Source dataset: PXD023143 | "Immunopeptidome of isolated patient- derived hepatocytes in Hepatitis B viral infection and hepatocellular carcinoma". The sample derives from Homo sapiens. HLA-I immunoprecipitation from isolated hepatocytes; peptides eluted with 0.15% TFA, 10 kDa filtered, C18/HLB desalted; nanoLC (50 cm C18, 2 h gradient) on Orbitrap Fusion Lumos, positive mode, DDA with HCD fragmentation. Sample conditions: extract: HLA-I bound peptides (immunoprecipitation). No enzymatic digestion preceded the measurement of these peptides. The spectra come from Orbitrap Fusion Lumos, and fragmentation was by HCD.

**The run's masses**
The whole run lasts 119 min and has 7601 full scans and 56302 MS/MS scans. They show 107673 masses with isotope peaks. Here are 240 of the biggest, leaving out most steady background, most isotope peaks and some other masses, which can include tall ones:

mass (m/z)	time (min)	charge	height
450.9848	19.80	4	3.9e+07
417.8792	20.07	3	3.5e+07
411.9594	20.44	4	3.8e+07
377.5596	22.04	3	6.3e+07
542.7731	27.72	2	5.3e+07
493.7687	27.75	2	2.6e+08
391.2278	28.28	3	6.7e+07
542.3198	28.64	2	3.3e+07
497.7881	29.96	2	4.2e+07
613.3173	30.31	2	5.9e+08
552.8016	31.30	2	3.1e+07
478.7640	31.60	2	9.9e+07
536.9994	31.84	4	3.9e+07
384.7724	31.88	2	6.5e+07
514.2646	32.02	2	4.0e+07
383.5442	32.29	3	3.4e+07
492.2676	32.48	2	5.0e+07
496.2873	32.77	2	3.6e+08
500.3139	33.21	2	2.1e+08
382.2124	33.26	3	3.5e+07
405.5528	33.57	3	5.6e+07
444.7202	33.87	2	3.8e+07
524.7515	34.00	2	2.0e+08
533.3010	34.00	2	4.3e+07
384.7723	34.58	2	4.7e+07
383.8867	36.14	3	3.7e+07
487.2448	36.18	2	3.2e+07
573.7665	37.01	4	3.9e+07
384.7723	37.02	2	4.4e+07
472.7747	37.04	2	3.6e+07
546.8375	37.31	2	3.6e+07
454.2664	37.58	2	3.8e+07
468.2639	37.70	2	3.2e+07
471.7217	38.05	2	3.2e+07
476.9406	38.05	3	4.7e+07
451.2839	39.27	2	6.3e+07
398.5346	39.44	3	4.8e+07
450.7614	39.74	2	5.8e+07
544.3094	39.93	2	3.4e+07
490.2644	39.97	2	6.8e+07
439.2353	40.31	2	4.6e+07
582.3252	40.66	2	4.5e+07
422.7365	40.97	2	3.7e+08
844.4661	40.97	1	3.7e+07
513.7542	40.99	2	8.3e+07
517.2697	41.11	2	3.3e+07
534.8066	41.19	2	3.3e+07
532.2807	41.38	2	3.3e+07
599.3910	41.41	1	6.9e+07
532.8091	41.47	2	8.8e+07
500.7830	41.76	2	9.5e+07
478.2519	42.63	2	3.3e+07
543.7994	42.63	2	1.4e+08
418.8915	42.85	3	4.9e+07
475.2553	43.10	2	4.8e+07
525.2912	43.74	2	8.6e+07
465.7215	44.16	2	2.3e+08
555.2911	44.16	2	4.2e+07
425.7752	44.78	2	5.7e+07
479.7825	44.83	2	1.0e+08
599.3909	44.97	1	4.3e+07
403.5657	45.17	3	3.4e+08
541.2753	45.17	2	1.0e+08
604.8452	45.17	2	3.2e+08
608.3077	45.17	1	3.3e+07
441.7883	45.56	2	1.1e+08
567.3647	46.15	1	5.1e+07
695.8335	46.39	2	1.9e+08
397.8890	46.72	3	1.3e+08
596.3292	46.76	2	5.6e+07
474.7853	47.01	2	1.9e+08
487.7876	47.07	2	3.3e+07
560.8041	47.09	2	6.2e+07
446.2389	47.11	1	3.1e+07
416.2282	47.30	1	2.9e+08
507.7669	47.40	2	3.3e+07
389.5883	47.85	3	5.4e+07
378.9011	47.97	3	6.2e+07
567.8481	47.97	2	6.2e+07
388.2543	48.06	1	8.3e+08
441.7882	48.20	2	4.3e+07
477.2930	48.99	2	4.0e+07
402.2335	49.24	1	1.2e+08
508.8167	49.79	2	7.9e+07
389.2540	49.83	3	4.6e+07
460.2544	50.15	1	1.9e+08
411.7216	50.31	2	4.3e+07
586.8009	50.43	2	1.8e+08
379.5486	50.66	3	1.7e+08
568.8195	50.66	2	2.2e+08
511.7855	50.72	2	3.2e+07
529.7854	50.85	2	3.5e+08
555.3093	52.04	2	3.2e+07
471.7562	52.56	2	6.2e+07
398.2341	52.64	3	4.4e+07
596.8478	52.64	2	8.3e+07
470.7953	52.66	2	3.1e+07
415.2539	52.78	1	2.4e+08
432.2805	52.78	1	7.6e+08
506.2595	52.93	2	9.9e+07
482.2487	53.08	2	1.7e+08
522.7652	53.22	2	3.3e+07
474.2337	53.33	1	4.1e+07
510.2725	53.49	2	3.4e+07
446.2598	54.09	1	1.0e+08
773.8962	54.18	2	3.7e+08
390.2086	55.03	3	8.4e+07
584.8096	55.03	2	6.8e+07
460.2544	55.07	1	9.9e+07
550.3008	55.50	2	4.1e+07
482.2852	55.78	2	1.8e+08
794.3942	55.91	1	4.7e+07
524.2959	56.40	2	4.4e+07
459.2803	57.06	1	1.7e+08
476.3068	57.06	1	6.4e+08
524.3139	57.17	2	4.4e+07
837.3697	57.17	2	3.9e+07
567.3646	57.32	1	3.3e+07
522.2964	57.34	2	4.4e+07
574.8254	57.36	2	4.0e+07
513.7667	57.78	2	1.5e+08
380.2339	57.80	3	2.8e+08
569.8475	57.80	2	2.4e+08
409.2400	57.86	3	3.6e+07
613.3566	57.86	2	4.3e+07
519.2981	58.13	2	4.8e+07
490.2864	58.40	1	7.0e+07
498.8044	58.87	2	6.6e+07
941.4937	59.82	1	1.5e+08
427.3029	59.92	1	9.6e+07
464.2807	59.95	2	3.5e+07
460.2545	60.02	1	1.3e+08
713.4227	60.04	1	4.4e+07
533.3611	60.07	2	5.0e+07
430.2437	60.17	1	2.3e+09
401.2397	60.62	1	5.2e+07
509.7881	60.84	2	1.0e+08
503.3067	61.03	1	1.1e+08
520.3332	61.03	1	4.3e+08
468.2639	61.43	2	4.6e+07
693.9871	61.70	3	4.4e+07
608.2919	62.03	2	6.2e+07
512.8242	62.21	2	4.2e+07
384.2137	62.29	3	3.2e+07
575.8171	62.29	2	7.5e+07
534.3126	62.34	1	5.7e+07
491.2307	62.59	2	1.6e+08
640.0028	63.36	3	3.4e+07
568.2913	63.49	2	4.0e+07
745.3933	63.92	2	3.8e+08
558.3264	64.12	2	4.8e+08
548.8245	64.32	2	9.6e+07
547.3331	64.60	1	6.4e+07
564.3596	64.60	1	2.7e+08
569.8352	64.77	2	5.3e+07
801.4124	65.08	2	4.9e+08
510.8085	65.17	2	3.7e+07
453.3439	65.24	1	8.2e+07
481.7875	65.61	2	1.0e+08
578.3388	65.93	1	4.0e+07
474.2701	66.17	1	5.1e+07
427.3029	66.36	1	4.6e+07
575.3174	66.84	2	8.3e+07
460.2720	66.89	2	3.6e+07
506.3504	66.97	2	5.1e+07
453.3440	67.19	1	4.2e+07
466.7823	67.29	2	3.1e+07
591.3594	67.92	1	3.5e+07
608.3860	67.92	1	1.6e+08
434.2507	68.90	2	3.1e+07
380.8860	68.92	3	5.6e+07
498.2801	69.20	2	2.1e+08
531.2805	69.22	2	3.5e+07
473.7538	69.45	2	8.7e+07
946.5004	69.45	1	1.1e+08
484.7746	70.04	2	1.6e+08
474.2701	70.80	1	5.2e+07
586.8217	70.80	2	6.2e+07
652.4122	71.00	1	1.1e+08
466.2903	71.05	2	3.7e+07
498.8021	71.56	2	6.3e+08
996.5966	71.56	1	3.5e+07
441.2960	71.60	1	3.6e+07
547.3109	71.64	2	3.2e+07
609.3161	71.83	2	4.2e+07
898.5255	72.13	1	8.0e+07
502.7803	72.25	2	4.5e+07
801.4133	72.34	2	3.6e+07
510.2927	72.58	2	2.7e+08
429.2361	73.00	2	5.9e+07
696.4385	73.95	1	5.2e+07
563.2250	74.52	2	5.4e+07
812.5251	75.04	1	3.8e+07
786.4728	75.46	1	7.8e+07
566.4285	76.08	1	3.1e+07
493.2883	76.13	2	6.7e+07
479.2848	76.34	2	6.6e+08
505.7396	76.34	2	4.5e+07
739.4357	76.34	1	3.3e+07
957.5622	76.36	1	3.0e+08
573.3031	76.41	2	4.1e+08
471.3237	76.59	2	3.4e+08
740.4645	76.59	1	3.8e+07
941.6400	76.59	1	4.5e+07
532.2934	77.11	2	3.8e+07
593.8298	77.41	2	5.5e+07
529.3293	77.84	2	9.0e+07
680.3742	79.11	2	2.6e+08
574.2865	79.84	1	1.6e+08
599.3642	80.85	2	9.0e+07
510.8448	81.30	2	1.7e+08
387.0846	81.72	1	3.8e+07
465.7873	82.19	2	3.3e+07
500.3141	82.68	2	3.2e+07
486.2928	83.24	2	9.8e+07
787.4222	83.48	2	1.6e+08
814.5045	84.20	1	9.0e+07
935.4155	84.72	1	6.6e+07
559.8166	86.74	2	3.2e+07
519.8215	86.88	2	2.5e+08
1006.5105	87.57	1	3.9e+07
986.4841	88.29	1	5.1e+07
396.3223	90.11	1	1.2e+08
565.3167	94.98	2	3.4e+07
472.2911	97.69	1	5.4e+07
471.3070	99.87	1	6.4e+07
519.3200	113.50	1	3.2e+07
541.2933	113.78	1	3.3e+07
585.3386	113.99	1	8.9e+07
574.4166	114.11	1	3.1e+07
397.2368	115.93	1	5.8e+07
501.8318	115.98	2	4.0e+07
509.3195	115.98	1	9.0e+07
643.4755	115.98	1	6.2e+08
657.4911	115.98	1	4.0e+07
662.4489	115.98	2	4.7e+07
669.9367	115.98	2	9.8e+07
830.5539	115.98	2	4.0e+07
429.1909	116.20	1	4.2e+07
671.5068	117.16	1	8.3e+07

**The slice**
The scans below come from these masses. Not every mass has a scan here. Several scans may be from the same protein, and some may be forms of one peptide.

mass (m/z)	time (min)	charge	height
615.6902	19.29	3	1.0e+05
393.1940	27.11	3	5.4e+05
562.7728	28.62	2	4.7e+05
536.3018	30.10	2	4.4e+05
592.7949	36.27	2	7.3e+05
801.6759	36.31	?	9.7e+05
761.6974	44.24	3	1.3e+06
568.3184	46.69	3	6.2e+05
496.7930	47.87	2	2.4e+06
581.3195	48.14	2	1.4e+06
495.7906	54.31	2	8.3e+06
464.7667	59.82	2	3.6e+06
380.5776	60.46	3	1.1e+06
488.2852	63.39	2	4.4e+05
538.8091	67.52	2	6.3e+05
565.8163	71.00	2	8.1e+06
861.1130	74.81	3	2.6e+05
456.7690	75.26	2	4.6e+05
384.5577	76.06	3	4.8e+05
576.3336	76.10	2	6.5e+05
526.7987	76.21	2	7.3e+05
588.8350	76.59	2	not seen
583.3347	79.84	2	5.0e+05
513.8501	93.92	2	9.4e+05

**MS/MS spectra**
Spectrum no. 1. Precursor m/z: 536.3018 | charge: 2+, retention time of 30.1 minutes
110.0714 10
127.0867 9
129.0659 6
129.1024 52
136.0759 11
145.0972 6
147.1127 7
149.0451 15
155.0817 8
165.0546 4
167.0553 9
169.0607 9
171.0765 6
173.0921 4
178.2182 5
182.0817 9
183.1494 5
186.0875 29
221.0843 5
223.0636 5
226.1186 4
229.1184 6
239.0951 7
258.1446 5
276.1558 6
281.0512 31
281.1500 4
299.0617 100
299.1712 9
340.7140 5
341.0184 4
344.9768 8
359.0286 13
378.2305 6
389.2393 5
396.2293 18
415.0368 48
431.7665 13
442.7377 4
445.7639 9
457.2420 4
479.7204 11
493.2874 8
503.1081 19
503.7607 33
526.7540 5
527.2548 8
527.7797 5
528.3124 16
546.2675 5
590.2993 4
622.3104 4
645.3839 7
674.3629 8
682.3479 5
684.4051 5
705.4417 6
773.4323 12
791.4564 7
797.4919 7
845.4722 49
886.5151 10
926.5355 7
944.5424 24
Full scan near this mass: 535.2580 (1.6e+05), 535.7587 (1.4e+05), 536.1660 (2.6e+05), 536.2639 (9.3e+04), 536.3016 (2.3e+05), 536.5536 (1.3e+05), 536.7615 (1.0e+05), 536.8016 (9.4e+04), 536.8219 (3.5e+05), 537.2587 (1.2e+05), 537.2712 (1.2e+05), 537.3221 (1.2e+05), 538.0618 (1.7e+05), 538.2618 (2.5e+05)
Candidates:
1) GQIVKHQVY (near certain, 99%)
Interpreted peaks:
m/z 186.0875: b2
m/z 396.2293: b7(2+)
m/z 773.4323: y6
m/z 136.0759: Y immonium
m/z 110.0714: H immonium
m/z 886.5151: y7
m/z 182.0817: y1
m/z 169.0607: b2-NH3
m/z 445.7639: b8(2+)
m/z 299.1712: b3
m/z 674.3629: y5
m/z 493.2874: internal VKHQ
m/z 645.3839: b6-H2O
m/z 791.4564: b7
m/z 546.2675: y4
m/z 281.1500: y2

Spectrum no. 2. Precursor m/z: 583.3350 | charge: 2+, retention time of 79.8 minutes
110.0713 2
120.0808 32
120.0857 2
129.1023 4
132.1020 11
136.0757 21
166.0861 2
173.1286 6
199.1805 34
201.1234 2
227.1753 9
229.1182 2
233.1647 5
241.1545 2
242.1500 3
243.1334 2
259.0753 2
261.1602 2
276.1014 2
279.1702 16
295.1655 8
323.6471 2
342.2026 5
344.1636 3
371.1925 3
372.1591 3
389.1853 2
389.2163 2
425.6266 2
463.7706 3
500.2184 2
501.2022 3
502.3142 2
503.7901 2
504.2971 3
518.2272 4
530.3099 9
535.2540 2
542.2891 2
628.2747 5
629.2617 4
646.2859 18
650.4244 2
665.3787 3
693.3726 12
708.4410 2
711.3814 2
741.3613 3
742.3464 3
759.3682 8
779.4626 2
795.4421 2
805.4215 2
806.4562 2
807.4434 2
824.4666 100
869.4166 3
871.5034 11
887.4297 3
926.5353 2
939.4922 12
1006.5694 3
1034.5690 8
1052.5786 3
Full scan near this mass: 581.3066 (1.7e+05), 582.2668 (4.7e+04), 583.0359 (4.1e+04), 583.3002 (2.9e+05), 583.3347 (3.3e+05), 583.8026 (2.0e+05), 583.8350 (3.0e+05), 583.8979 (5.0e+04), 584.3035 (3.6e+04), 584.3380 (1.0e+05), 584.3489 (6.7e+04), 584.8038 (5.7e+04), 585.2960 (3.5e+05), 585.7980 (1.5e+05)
Candidates:
1) LLDPRIYYI (near certain, 99%)
Interpreted peaks:
m/z 824.4666: y6
m/z 199.1805: a2
m/z 136.0757: Y immonium
m/z 693.3726: internal PRIYY
m/z 939.4922: y7
m/z 871.5034: b7
m/z 132.1020: y1
m/z 227.1753: b2
m/z 530.3099: internal PRIY
m/z 295.1655: y2
m/z 1034.5690: b8
m/z 342.2026: b3
m/z 1006.5694: a8
m/z 1052.5786: y8
m/z 229.1182: internal LD
m/z 201.1234: internal LD-CO
m/z 708.4410: b6
m/z 807.4434: y6-NH3

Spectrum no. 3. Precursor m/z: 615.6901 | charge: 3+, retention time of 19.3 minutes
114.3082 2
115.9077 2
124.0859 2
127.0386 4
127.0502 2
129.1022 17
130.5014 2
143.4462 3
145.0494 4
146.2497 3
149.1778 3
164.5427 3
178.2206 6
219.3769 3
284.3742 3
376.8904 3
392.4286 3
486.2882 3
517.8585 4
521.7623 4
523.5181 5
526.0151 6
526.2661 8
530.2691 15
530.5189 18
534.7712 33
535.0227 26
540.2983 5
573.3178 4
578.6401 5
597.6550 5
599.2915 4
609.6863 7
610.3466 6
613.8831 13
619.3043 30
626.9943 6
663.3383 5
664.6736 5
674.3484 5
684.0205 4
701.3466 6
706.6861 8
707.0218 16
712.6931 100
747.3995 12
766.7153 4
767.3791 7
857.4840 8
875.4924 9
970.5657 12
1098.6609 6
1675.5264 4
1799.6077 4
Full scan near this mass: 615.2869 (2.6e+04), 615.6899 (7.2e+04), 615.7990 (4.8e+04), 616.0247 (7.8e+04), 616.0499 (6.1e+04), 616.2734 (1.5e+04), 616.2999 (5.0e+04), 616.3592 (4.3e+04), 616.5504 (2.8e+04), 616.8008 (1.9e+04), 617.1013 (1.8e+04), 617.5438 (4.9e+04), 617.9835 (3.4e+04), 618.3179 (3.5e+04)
Candidates:
1) KTRPSSTVIKKPSGGSSK (toss-up, 60%)
Interpreted peaks:
m/z 619.3043: y7
m/z 129.1022: y1-H2O
m/z 613.8831: b11(2+)
m/z 970.5657: b9
m/z 747.3995: y8
m/z 875.4924: y9
m/z 857.4840: b8
m/z 609.6863: prec-H2O(3+)
m/z 1098.6609: b10

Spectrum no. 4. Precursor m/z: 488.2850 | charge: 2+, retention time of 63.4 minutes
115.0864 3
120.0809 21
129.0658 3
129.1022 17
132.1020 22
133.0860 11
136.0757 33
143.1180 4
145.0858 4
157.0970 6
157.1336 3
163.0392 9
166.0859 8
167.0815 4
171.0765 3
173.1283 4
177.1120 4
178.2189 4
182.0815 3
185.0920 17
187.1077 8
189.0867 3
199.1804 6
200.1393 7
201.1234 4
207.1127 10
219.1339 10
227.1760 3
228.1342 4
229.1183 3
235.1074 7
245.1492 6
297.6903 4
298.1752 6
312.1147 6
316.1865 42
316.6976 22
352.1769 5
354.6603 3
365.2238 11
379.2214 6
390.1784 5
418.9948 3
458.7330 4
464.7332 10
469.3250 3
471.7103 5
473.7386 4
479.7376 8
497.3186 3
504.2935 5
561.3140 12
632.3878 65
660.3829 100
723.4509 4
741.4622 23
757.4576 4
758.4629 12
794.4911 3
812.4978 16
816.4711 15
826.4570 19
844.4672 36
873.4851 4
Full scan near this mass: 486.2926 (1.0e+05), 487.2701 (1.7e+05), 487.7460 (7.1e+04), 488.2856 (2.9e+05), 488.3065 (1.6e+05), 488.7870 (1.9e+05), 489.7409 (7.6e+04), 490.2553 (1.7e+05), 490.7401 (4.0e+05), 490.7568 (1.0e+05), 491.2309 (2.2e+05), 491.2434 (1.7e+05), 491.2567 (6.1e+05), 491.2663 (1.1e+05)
Candidates:
1) YAIRGVPSL (near certain, 99%)
Interpreted peaks:
m/z 660.3829: b6
m/z 632.3878: a6
m/z 316.1865: y3
m/z 844.4672: b8
m/z 136.0757: Y immonium
m/z 741.4622: y7
m/z 132.1020: y1
m/z 826.4570: b8-H2O
m/z 129.1022: internal GV-CO
m/z 185.0920: internal PS
m/z 812.4978: y8
m/z 816.4711: a8
m/z 561.3140: b5
m/z 219.1339: y2
m/z 207.1127: a2
m/z 235.1074: b2
m/z 298.1752: y3-H2O
m/z 379.2214: b7(2+)
m/z 157.0970: internal GV
m/z 504.2935: b4
m/z 201.1234: y2-H2O
m/z 723.4509: y7-H2O
m/z 167.0815: internal PS-H2O
m/z 794.4911: y8-H2O

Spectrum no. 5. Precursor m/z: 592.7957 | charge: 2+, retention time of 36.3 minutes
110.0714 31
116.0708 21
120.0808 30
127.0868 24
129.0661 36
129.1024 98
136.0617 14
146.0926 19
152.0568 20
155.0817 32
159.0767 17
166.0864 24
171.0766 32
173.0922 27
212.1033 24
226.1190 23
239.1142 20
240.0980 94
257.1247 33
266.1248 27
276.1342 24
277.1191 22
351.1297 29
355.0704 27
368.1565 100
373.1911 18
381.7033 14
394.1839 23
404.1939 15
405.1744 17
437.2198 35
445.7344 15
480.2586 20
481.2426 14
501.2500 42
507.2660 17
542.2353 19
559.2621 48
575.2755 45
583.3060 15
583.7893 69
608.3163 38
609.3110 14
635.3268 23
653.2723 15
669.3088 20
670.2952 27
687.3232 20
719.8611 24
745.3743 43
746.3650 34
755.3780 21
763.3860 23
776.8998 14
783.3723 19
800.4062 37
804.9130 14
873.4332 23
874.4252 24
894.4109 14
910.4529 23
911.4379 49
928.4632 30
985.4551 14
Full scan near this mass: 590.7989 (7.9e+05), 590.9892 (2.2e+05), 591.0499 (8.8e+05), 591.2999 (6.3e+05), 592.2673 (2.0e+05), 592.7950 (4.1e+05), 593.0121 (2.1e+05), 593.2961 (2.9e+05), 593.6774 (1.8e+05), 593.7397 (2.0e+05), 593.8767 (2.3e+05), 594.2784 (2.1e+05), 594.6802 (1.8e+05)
Candidates:
1) QQQLQHQQF (near certain, 99%)
Interpreted peaks:
m/z 368.1565: b3-NH3
m/z 240.0980: b2-NH3
m/z 583.7893: prec-H2O(2+)
m/z 911.4379: y7-NH3
m/z 559.2621: y4
m/z 745.3743: b6-H2O
m/z 501.2500: b8-H2O(2+)
m/z 608.3163: b5-H2O
m/z 800.4062: y6
m/z 437.2198: b7-H2O(2+)
m/z 746.3650: b6-NH3
m/z 257.1247: b2
m/z 110.0714: H immonium
m/z 928.4632: y7
m/z 120.0808: F immonium
m/z 670.2952: y5-NH3
m/z 266.1248: internal QH
m/z 166.0864: y1
m/z 276.1342: y2-H2O
m/z 874.4252: b7-NH3
m/z 394.1839: internal QHQ
m/z 763.3860: b6
m/z 873.4332: b7-H2O
m/z 277.1191: y2-NH3
m/z 239.1142: b2-H2O
m/z 687.3232: y5
m/z 480.2586: b4-H2O
m/z 783.3723: y6-NH3
m/z 542.2353: y4-NH3
m/z 373.1911: b6-H2O(2+)
m/z 405.1744: y3-NH3
m/z 507.2660: internal QLQH
m/z 404.1939: y3-H2O
m/z 481.2426: b4-NH3

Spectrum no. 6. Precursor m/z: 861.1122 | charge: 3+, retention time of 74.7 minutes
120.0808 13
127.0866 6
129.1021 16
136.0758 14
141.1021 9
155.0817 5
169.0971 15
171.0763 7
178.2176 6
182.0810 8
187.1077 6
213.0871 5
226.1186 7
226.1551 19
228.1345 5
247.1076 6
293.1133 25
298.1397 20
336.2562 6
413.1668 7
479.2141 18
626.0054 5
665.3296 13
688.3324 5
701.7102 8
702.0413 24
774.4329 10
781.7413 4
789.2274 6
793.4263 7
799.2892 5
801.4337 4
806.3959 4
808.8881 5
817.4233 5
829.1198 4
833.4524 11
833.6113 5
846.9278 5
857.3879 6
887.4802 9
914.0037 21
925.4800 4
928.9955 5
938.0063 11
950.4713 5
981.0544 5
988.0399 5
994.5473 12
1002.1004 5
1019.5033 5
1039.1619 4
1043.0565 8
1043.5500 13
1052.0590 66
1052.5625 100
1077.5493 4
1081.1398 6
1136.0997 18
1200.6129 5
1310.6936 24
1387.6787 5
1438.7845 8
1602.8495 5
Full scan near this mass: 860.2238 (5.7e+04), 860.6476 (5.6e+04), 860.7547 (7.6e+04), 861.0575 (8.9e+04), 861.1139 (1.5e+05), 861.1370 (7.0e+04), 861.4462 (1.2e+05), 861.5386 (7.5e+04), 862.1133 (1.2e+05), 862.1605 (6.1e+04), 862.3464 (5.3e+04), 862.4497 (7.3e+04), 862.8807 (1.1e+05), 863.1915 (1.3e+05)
Candidates:
1) (+42.01)-SFPKYKPSSLRTLPETLDPAEY (very likely, 90%)
Interpreted peaks:
m/z 1052.5625: b18(2+) 13C
m/z 1052.0590: b18(2+)
m/z 293.1133: y2-H2O
m/z 298.1397: internal PAE
m/z 479.2141: y4
m/z 1136.0997: b20(2+)
m/z 136.0758: Y immonium
m/z 120.0808: F immonium
m/z 665.3296: b5
m/z 1043.5500: b18-NH3(2+)
m/z 994.5473: b17(2+)
m/z 938.0063: b16(2+)
m/z 774.4329: b13(2+)
m/z 887.4802: b15(2+)
m/z 182.0810: y1
m/z 1043.0565: b18-H2O(2+)
m/z 793.4263: b6
m/z 413.1668: internal DPAE
m/z 1387.6787: y12-NH3
m/z 928.9955: b16-H2O(2+)

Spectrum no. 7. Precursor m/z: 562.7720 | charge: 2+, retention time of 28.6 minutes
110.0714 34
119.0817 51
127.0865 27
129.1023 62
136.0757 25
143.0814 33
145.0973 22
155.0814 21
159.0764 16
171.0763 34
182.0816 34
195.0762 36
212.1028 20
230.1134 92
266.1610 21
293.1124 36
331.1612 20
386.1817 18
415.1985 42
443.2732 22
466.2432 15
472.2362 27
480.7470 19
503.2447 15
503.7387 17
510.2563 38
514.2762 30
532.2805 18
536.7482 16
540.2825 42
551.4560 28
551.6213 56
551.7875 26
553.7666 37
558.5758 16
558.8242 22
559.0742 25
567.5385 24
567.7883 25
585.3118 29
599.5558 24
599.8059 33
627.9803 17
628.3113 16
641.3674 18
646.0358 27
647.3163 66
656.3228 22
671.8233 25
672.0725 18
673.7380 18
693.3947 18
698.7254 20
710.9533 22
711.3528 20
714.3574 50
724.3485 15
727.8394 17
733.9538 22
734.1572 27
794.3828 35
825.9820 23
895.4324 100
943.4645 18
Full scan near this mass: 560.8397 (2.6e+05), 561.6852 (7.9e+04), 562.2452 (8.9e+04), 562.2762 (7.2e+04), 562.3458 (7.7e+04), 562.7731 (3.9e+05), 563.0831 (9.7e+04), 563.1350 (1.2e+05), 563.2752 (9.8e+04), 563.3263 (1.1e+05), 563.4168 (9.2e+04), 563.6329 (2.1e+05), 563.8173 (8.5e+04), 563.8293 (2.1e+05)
Candidates:
1) TQTFHKAEY (near certain, 99%)
Interpreted peaks:
m/z 895.4324: y7
m/z 230.1134: b2
m/z 647.3163: y5
m/z 510.2563: y4
m/z 553.7666: prec-H2O(2+)
m/z 293.1124: y2-H2O
m/z 794.3828: y6
m/z 110.0714: H immonium
m/z 182.0816: y1
m/z 514.2762: internal TFHK
m/z 472.2362: b8(2+)
m/z 136.0757: Y immonium
m/z 331.1612: b3
m/z 212.1028: b2-H2O
m/z 943.4645: b8
m/z 386.1817: internal TFH
m/z 503.7387: y8-NH3(2+)
m/z 466.2432: internal HKAE
m/z 503.2447: y8-H2O(2+)

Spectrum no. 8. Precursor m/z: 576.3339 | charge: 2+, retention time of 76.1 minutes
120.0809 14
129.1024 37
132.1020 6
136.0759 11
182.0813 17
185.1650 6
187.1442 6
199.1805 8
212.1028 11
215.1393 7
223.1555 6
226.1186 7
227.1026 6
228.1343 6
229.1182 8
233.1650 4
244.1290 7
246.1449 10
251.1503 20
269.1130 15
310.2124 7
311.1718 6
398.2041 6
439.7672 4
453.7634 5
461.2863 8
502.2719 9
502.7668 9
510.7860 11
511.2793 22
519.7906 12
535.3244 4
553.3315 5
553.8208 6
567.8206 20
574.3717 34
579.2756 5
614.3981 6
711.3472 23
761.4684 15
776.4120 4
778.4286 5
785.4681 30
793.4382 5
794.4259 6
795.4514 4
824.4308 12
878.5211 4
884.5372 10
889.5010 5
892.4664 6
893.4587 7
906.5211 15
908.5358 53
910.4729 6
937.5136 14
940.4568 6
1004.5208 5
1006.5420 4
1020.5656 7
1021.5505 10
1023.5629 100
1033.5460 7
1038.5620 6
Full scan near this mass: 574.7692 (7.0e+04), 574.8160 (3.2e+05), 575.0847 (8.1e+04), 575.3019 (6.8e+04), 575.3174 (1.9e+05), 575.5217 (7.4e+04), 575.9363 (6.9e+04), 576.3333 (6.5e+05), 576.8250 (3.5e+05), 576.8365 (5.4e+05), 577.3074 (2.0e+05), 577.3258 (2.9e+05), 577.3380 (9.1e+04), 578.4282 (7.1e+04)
Candidates:
1) KDFFRVLNL (near certain, 99%)
Interpreted peaks:
m/z 1023.5629: y8
m/z 908.5358: y7
m/z 567.8206: prec-NH3(2+)
m/z 906.5211: b7
m/z 761.4684: y6
m/z 120.0809: F immonium
m/z 510.7860: b8(2+)
m/z 246.1449: y2
m/z 502.2719: b8-NH3(2+)
m/z 229.1182: y2-NH3
m/z 226.1186: b2-H2O
m/z 244.1290: b2
m/z 1020.5656: b8
m/z 228.1343: y2-H2O
m/z 132.1020: y1
m/z 227.1026: b2-NH3
m/z 614.3981: y5
m/z 889.5010: b7-NH3
m/z 793.4382: b6
m/z 453.7634: b7(2+)
m/z 878.5211: a7
m/z 1006.5420: y8-NH3
m/z 776.4120: b6-NH3

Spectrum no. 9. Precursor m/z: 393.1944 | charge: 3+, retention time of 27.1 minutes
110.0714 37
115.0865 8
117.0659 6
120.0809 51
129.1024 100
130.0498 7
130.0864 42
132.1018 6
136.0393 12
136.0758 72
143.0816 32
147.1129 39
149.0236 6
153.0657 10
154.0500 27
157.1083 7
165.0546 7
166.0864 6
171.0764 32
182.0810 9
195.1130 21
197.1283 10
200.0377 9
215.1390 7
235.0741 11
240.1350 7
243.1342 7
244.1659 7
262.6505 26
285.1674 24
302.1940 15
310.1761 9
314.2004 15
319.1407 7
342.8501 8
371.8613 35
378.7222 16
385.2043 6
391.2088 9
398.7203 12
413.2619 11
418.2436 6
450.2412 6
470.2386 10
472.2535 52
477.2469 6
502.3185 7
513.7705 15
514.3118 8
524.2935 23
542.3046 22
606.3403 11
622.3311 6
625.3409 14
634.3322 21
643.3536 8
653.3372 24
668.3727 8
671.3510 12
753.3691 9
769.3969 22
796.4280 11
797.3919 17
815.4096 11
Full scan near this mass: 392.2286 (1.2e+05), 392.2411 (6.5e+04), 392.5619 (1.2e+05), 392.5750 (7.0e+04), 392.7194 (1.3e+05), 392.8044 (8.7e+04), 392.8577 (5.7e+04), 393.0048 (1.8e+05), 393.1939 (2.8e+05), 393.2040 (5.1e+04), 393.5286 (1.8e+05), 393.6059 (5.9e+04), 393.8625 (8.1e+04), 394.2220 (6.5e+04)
Candidates:
1) SM(+15.99)FQRTTYK (near certain, 99%)
Interpreted peaks:
m/z 129.1024: y1-H2O
m/z 136.0758: Y immonium
m/z 472.2535: y7(2+)
m/z 120.0809: F immonium
m/z 130.0864: y1-NH3
m/z 147.1129: y1
m/z 371.8613: prec-CH4SO(3+)
m/z 171.0764: b2-CH4SO
m/z 398.7203: y6(2+)
m/z 796.4280: y6
m/z 235.0741: b2
m/z 310.1761: y2
m/z 668.3727: y5

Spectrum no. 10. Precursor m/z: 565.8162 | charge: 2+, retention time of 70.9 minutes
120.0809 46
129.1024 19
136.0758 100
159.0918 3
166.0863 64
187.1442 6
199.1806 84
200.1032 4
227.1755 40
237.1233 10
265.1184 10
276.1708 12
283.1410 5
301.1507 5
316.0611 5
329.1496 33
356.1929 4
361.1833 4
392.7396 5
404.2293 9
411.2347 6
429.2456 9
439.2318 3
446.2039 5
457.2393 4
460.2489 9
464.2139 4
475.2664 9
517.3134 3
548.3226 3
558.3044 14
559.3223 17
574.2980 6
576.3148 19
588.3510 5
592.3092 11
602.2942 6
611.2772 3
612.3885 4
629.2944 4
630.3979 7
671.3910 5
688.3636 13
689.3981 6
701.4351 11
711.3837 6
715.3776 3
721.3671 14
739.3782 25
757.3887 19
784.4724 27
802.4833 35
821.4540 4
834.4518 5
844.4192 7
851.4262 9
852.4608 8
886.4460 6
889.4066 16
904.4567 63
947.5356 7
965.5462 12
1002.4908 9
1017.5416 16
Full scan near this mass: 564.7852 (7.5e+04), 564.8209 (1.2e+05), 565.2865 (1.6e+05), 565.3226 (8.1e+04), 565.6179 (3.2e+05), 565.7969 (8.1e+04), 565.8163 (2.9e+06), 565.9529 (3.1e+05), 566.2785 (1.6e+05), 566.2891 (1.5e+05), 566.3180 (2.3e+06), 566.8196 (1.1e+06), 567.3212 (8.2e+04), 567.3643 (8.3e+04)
Candidates:
1) ILFKQATYF (near certain, 99%)
Interpreted peaks:
m/z 136.0758: Y immonium
m/z 199.1806: a2
m/z 166.0863: y1
m/z 904.4567: y7
m/z 120.0809: F immonium
m/z 227.1755: b2
m/z 802.4833: b7
m/z 329.1496: y2
m/z 784.4724: b7-H2O
m/z 739.3782: y6-H2O
m/z 757.3887: y6
m/z 1017.5416: y8
m/z 965.5462: b8
m/z 276.1708: internal FK
m/z 701.4351: b6
m/z 265.1184: internal TY
m/z 237.1233: internal TY-CO
m/z 429.2456: internal KQAT
m/z 404.2293: internal FKQ
m/z 475.2664: internal FKQA
m/z 947.5356: b8-H2O
m/z 630.3979: b5
m/z 886.4460: y7-H2O
m/z 301.1507: internal QAT
m/z 392.7396: b7-H2O(2+)
m/z 283.1410: internal QAT-H2O
m/z 629.2944: y5
m/z 200.1032: internal QA
m/z 464.2139: internal QATY
m/z 612.3885: b5-H2O
m/z 611.2772: y5-H2O
m/z 517.3134: internal LFKQ
Probably co-isolated: TGWKEIEYEVVRDA [z=3] - y3 361.1833, y4 460.2489, y5 559.3223, b5 602.2942, y6 688.3636, b6 715.3776, b7 844.4192, y7 851.4262

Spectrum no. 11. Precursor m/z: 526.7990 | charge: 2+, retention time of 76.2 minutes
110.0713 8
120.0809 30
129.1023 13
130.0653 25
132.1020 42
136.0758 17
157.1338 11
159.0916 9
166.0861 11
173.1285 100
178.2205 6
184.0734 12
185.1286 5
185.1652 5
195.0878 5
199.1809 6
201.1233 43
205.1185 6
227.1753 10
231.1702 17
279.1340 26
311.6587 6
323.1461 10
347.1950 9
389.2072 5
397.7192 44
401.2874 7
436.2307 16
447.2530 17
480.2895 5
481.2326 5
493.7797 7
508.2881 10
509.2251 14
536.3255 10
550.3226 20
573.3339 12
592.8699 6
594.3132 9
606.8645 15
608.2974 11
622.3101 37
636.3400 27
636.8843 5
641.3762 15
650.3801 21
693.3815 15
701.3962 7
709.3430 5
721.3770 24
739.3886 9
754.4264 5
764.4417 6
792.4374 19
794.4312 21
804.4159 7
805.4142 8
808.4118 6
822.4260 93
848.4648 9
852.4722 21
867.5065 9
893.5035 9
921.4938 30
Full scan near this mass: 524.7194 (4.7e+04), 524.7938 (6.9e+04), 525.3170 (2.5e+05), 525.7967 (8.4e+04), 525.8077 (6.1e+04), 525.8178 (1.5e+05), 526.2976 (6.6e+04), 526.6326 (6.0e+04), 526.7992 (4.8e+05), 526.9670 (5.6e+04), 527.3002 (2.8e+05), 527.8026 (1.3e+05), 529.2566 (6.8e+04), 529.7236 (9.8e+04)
Candidates:
1) SLIGHQWVL (near certain, 99%)
Interpreted peaks:
m/z 173.1285: a2
m/z 822.4260: b7
m/z 201.1233: b2
m/z 132.1020: y1
m/z 921.4938: b8
m/z 636.3400: b6
m/z 794.4312: a7
m/z 852.4722: y7
m/z 231.1702: y2
m/z 436.2307: internal IGHQ
m/z 509.2251: internal GHQW
m/z 227.1753: internal LI
m/z 508.2881: b5
m/z 323.1461: internal GHQ
m/z 739.3886: y6
m/z 159.0916: W immonium
m/z 893.5035: a8
m/z 110.0713: H immonium
m/z 804.4159: b7-H2O
m/z 199.1809: internal LI-CO
m/z 480.2895: a5
m/z 195.0878: internal GH

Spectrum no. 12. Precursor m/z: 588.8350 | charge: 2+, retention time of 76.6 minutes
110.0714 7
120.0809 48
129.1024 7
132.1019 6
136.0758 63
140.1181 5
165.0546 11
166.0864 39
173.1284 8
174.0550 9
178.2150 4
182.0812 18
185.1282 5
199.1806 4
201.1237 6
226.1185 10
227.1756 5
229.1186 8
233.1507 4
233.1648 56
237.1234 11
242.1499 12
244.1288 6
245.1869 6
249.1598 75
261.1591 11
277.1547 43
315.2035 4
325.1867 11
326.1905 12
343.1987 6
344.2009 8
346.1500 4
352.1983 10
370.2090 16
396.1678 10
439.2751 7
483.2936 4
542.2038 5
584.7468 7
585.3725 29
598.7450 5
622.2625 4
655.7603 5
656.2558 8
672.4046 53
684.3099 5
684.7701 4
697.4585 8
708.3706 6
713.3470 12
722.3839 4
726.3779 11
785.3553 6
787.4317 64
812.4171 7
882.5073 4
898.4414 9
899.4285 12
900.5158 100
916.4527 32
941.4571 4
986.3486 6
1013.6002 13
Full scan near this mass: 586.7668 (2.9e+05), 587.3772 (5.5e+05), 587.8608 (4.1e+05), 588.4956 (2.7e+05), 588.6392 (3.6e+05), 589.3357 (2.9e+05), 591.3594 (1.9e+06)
Candidates:
1) YLLDSPSLRL (near certain, 99%)
Interpreted peaks:
m/z 900.5158: y8
m/z 249.1598: a2
m/z 787.4317: y7
m/z 136.0758: Y immonium
m/z 672.4046: y6
m/z 277.1547: b2
m/z 585.3725: y5
m/z 1013.6002: y9
m/z 173.1284: internal SL-CO
m/z 229.1186: internal LD
m/z 201.1237: internal SL
m/z 132.1019: y1
m/z 227.1756: internal LL
m/z 882.5073: y8-H2O
m/z 199.1806: internal LL-CO

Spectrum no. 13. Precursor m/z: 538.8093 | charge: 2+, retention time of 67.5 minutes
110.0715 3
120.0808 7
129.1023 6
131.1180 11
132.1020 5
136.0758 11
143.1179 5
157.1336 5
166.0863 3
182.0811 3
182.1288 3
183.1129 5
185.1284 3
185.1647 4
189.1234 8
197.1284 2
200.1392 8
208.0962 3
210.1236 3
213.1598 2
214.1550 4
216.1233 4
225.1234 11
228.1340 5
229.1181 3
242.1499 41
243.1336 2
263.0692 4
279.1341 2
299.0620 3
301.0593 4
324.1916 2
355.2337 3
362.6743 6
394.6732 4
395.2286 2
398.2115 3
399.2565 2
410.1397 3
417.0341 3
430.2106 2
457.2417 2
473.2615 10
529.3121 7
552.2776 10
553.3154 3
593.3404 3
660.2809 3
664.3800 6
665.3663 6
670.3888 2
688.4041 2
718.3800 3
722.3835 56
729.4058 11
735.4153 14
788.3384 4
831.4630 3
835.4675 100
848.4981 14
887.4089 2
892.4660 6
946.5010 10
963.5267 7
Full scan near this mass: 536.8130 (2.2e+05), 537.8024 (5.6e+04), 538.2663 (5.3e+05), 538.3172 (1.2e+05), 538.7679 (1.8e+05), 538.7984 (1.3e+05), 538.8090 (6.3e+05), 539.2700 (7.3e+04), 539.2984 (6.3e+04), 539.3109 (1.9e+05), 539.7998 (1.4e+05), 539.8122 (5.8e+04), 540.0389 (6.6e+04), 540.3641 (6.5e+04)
Candidates:
1) IQIGLTREF (near certain, 99%)
Interpreted peaks:
m/z 835.4675: y7
m/z 722.3835: y6
m/z 242.1499: b2
m/z 225.1234: b2-NH3
m/z 946.5010: y8-NH3
m/z 552.2776: y4
m/z 473.2615: y8-H2O(2+)
m/z 963.5267: y8
m/z 120.0808: F immonium
m/z 665.3663: y5
m/z 214.1550: a2
m/z 166.0863: y1
m/z 355.2337: b3
m/z 395.2286: b4-NH3
Probably co-isolated: M(+15.99)DFIHQVGL [z=2] - y1 132.1020, y2 189.1234, b2 263.0692, b3 410.1397, b5 660.2809, b6 788.3384, b7 887.4089

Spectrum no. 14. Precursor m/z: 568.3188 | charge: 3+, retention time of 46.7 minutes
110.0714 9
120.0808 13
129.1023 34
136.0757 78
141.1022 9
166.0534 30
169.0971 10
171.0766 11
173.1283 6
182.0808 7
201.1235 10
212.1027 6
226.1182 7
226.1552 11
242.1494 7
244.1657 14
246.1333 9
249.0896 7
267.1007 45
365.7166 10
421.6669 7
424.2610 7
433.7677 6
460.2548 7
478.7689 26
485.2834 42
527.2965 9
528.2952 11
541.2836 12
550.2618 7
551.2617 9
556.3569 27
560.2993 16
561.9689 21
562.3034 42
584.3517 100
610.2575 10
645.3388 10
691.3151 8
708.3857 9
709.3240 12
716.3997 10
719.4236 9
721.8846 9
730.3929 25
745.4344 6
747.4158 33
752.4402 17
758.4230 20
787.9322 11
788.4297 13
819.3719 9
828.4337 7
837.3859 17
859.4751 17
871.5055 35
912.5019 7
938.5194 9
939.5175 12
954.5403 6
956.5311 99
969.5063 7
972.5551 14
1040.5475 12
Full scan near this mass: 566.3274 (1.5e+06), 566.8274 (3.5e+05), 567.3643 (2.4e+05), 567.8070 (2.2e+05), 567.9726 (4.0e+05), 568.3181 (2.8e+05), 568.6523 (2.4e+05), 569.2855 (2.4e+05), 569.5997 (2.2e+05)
Candidates:
1) RTINVYPNFRPTPK (very likely, 90%)
Interpreted peaks:
m/z 584.3517: b5
m/z 956.5311: y8
m/z 136.0757: Y immonium
m/z 485.2834: b4
m/z 129.1023: y1-H2O
m/z 747.4158: b6
m/z 556.3569: a5
m/z 478.7689: y8(2+)
m/z 730.3929: b12(2+)
m/z 859.4751: y7
m/z 560.2993: y9(2+)
m/z 244.1657: y2
m/z 120.0808: F immonium
m/z 226.1552: y2-H2O
m/z 938.5194: y8-H2O
m/z 719.4236: a6
m/z 721.8846: b12-NH3(2+)
m/z 212.1027: internal PN
m/z 745.4344: y6

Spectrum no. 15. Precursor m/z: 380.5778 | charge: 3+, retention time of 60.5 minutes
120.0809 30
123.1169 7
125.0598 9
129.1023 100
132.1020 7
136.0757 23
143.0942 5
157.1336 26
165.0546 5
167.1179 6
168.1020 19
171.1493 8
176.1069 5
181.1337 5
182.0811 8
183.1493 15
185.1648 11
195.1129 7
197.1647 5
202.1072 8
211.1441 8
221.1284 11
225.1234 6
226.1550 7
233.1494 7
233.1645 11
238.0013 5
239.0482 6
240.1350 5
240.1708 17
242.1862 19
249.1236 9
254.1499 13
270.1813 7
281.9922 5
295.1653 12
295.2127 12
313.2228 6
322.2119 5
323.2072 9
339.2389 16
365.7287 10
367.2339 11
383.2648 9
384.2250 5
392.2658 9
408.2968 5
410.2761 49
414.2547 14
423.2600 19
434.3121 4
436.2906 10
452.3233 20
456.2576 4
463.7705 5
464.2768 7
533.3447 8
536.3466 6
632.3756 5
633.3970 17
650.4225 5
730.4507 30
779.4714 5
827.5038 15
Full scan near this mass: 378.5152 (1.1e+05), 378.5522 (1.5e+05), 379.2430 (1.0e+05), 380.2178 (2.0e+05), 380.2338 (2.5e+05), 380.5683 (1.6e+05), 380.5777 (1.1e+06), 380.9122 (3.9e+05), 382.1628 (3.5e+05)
Candidates:
1) ALKPPPIKLY (near certain, 99%)
Interpreted peaks:
m/z 410.2761: b4
m/z 730.4507: y6
m/z 157.1336: a2
m/z 136.0757: Y immonium
m/z 452.3233: internal PIKL
m/z 423.2600: y3
m/z 633.3970: y5
m/z 339.2389: internal LKP
m/z 827.5038: y7
m/z 414.2547: y7(2+)
m/z 295.2127: b3-H2O
m/z 295.1653: y2
m/z 365.7287: y6(2+)
m/z 436.2906: internal LKPP
m/z 323.2072: internal KPP
m/z 392.2658: b4-H2O
m/z 533.3447: internal PPPIK
m/z 182.0811: y1
m/z 313.2228: b3
m/z 167.1179: b2-H2O
m/z 536.3466: y4

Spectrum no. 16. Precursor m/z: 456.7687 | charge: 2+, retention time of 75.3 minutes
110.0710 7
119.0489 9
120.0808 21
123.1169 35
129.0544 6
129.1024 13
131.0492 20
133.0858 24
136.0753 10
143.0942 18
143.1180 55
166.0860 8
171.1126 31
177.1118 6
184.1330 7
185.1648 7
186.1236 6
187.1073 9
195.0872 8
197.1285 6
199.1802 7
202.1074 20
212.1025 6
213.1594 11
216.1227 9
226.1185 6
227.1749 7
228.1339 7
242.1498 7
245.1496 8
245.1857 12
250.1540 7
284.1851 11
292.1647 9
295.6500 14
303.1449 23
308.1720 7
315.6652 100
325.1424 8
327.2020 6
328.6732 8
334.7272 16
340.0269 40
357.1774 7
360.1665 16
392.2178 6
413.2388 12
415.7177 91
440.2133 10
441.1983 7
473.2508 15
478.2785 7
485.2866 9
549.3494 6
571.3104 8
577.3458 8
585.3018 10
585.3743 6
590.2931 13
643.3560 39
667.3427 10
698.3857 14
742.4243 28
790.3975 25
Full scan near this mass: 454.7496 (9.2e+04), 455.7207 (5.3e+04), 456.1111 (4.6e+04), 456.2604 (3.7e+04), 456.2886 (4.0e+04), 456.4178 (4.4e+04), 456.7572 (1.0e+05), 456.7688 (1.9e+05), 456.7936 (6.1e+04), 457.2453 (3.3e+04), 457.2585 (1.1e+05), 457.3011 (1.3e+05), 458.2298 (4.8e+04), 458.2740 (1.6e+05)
Candidates:
1) AVVGILGHF (near certain, 99%)
Interpreted peaks:
m/z 143.1180: a2
m/z 643.3560: y6
m/z 171.1126: b2
m/z 742.4243: y7
m/z 303.1449: y2
m/z 120.0808: F immonium
m/z 360.1665: y3
m/z 473.2508: y4
m/z 166.0860: y1
m/z 110.0710: H immonium
m/z 308.1720: internal LGH
m/z 327.2020: b4

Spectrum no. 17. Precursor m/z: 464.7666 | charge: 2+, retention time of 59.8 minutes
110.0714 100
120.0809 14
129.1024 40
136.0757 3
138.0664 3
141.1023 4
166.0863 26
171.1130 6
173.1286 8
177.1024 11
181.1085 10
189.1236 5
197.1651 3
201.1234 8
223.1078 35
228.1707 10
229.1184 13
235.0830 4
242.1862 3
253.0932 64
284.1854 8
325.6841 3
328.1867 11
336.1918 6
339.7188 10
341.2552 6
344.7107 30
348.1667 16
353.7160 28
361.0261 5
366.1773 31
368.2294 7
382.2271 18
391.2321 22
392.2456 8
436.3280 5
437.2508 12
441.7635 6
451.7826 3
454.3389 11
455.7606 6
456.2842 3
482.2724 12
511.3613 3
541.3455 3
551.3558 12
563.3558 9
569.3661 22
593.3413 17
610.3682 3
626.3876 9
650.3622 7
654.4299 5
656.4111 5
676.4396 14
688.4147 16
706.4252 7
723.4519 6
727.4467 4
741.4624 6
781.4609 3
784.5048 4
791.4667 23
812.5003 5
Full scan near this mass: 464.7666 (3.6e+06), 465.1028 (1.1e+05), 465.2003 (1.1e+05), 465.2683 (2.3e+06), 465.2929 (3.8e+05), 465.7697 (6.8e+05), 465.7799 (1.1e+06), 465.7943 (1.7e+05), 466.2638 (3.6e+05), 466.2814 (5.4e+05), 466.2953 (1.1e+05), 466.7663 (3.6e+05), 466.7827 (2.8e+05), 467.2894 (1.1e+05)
Candidates:
1) HDLVKLGF (near certain, 99%)
Interpreted peaks:
m/z 110.0714: H immonium
m/z 253.0932: b2
m/z 223.1078: y2
m/z 366.1773: b3
m/z 344.7107: b6-H2O(2+)
m/z 353.7160: b6(2+)
m/z 166.0863: y1
m/z 791.4667: y7
m/z 382.2271: b7(2+)
m/z 593.3413: b5
m/z 348.1667: b3-H2O
m/z 688.4147: b6-H2O
m/z 676.4396: y6
m/z 120.0809: F immonium
m/z 229.1184: internal DL
m/z 454.3389: internal LVKL
m/z 328.1867: internal DLV
m/z 228.1707: internal VK
m/z 563.3558: y5
m/z 201.1234: internal DL-CO
m/z 706.4252: b6
m/z 336.1918: y3
m/z 171.1130: internal LG
m/z 341.2552: internal LVK
m/z 455.7606: prec-H2O(2+)
m/z 235.0830: b2-H2O
m/z 242.1862: internal KL
m/z 456.2842: internal DLVK

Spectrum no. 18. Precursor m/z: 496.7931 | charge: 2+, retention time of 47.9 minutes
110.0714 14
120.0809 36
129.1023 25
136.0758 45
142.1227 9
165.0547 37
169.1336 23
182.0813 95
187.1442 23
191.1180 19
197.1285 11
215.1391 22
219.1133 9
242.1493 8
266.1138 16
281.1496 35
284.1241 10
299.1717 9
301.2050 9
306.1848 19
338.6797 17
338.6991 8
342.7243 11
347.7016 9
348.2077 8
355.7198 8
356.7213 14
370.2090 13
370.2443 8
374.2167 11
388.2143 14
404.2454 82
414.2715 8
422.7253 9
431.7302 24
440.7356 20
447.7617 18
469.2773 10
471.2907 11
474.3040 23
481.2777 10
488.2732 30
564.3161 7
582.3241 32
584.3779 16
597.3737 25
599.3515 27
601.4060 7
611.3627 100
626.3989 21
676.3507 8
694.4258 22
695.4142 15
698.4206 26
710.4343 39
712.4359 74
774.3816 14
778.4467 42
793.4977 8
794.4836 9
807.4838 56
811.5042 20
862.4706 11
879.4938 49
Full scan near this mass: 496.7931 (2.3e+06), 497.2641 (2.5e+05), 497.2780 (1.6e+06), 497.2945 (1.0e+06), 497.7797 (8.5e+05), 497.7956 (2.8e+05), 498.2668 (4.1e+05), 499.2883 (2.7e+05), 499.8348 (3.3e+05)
Candidates:
1) ITKAGLQVY (near certain, 99%)
Interpreted peaks:
m/z 182.0813: y1
m/z 712.4359: b7
m/z 879.4938: y8
m/z 136.0758: Y immonium
m/z 778.4467: y7
m/z 281.1496: y2
m/z 187.1442: a2
m/z 215.1391: b2
m/z 694.4258: b7-H2O
m/z 811.5042: b8
m/z 584.3779: b6
m/z 695.4142: b7-NH3
m/z 356.7213: b7(2+)
m/z 370.2090: internal AGLQ
m/z 862.4706: y8-NH3
m/z 471.2907: b5
m/z 197.1285: b2-H2O
m/z 299.1717: internal GLQ
m/z 794.4836: b8-NH3
m/z 414.2715: b4
m/z 370.2443: internal KAGL
m/z 242.1493: internal LQ
m/z 793.4977: b8-H2O
m/z 348.2077: b7-NH3(2+)

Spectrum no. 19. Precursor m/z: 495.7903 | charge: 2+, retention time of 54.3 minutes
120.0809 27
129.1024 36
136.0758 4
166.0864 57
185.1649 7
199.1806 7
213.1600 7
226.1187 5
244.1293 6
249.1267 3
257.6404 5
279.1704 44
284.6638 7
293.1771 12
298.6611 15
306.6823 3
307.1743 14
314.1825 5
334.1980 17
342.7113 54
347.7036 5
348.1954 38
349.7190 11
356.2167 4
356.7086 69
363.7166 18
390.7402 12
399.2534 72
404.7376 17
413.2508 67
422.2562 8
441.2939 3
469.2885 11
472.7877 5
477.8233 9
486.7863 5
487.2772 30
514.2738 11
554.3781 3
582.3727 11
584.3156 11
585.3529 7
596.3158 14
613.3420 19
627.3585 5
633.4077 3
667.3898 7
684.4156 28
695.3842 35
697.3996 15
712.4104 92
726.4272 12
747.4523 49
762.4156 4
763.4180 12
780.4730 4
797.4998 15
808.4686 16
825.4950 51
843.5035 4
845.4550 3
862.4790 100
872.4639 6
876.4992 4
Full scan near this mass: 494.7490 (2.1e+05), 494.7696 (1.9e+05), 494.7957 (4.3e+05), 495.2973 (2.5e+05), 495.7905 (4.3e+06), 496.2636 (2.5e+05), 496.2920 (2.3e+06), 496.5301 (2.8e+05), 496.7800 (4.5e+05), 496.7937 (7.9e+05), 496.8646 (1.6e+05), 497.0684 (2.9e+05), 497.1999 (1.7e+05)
Candidates:
1) KDNRVVLF (near certain, 99%)
Interpreted peaks:
m/z 862.4790: y7
m/z 712.4104: b6
m/z 356.7086: b6(2+)
m/z 413.2508: b7(2+)
m/z 166.0864: y1
m/z 825.4950: b7
m/z 747.4523: y6
m/z 279.1704: y2
m/z 348.1954: b6-NH3(2+)
m/z 695.3842: b6-NH3
m/z 487.2772: prec-NH3(2+)
m/z 684.4156: a6
m/z 120.0809: F immonium
m/z 613.3420: b5
m/z 404.7376: b7-NH3(2+)
m/z 808.4686: b7-NH3
m/z 797.4998: a7
m/z 298.6611: b5-NH3(2+)
m/z 307.1743: b5(2+)
m/z 596.3158: b5-NH3
m/z 469.2885: internal NRVV
m/z 514.2738: b4
m/z 185.1649: internal VL-CO
m/z 213.1600: internal VL
m/z 244.1293: b2
m/z 226.1187: b2-H2O
m/z 486.7863: prec-H2O(2+)
m/z 347.7036: b6-H2O(2+)
m/z 257.6404: b4(2+)
m/z 249.1267: b4-NH3(2+)
m/z 633.4077: y5
m/z 845.4550: y7-NH3

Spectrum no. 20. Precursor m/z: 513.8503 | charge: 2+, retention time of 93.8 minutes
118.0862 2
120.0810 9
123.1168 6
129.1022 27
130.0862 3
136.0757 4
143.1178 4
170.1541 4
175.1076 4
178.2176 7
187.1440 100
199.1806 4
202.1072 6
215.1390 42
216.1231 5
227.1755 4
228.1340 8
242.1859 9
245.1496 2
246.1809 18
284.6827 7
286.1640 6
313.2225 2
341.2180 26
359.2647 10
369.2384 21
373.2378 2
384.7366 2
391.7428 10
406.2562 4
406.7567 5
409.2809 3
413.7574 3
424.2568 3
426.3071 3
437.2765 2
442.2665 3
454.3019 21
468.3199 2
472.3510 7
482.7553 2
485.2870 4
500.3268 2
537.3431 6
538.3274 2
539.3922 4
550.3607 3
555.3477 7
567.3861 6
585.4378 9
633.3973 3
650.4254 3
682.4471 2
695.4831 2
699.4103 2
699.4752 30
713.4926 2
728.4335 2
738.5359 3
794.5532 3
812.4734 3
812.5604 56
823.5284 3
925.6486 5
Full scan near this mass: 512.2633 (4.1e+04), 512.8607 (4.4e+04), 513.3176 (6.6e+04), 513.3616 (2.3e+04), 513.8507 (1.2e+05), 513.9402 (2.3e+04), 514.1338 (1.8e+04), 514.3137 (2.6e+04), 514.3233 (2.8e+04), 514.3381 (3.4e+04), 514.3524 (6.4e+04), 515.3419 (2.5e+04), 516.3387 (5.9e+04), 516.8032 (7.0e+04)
Candidates:
1) TLINLLLKV (near certain, 99%)
Interpreted peaks:
m/z 187.1440: a2
m/z 812.5604: y7
m/z 215.1390: b2
m/z 699.4752: y6
m/z 341.2180: internal LIN
m/z 454.3019: internal LINL
m/z 246.1809: y2
m/z 359.2647: y3
m/z 585.4378: y5
m/z 242.1859: internal LK
m/z 228.1340: internal IN
m/z 472.3510: y4
m/z 555.3477: b5
m/z 537.3431: b5-H2O
m/z 925.6486: y8
m/z 199.1806: internal LI-CO
m/z 227.1755: internal LI
m/z 442.2665: b4
m/z 650.4254: b6-H2O
m/z 424.2568: b4-H2O
m/z 682.4471: y6-NH3
m/z 118.0862: y1
m/z 538.3274: b5-NH3

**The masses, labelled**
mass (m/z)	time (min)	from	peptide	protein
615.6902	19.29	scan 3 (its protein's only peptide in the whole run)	KTRPSSTVIKKPSGGSSK (uncertain)	HP1BP3, if the peptide is right (rests on one peptide)
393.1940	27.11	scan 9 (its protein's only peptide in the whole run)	SM(+15.99)FQRTTYK	EIF3L (rests on one peptide)
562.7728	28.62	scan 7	TQTFHKAEY	KLKB1
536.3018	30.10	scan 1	GQIVKHQVY	BLTP1
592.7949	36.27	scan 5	QQQLQHQQF	ERN1
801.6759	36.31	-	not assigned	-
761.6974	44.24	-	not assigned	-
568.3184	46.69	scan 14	RTINVYPNFRPTPK	NDUFB4
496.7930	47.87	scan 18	ITKAGLQVY	CD59
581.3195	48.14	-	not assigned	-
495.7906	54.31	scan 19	KDNRVVLF	CPNE3
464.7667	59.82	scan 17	HDLVKLGF	AQR
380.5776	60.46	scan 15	ALKPPPIKLY	XRCC6
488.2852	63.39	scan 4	YAIRGVPSL	LPCAT3
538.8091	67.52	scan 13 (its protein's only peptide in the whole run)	IQIGLTREF	PRKD2 (rests on one peptide)
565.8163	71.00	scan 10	ILFKQATYF	KLKB1
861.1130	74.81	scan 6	(+42.01)-SFPKYKPSSLRTLPETLDPAEY	NDUFB4
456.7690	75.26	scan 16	AVVGILGHF	DPAGT1
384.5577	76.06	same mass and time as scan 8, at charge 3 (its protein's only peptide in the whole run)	KDFFRVLNL	NARF (rests on one peptide)
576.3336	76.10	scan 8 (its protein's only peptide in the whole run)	KDFFRVLNL	NARF (rests on one peptide)
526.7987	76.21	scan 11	SLIGHQWVL	KLKB1
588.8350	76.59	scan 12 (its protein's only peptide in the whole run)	YLLDSPSLRL	SLC35C1 (rests on one peptide)
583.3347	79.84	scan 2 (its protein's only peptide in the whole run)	LLDPRIYYI	MALL (rests on one peptide)
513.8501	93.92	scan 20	TLINLLLKV	DPAGT1

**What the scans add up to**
- Scans 6 and 14: 2 peptides of NADH dehydrogenase [ubiquinone] 1 beta subcomplex subunit 4 (NDUFB4, O95168). These scans cover residues 2-23 and 72-85 of its 129 residues.
- Scans 7, 10 and 11: 3 peptides of Plasma kallikrein (KLKB1, P03952). These scans cover residues 2-10, 154-162 and 422-430 of its 638 residues.
- Scans 16 and 20: 2 peptides of UDP-N-acetylglucosamine--dolichyl-phosphate N-acetylglucosaminephosphotransferase (DPAGT1, Q9H3H5). These scans cover residues 263-271 and 362-370 of its 408 residues.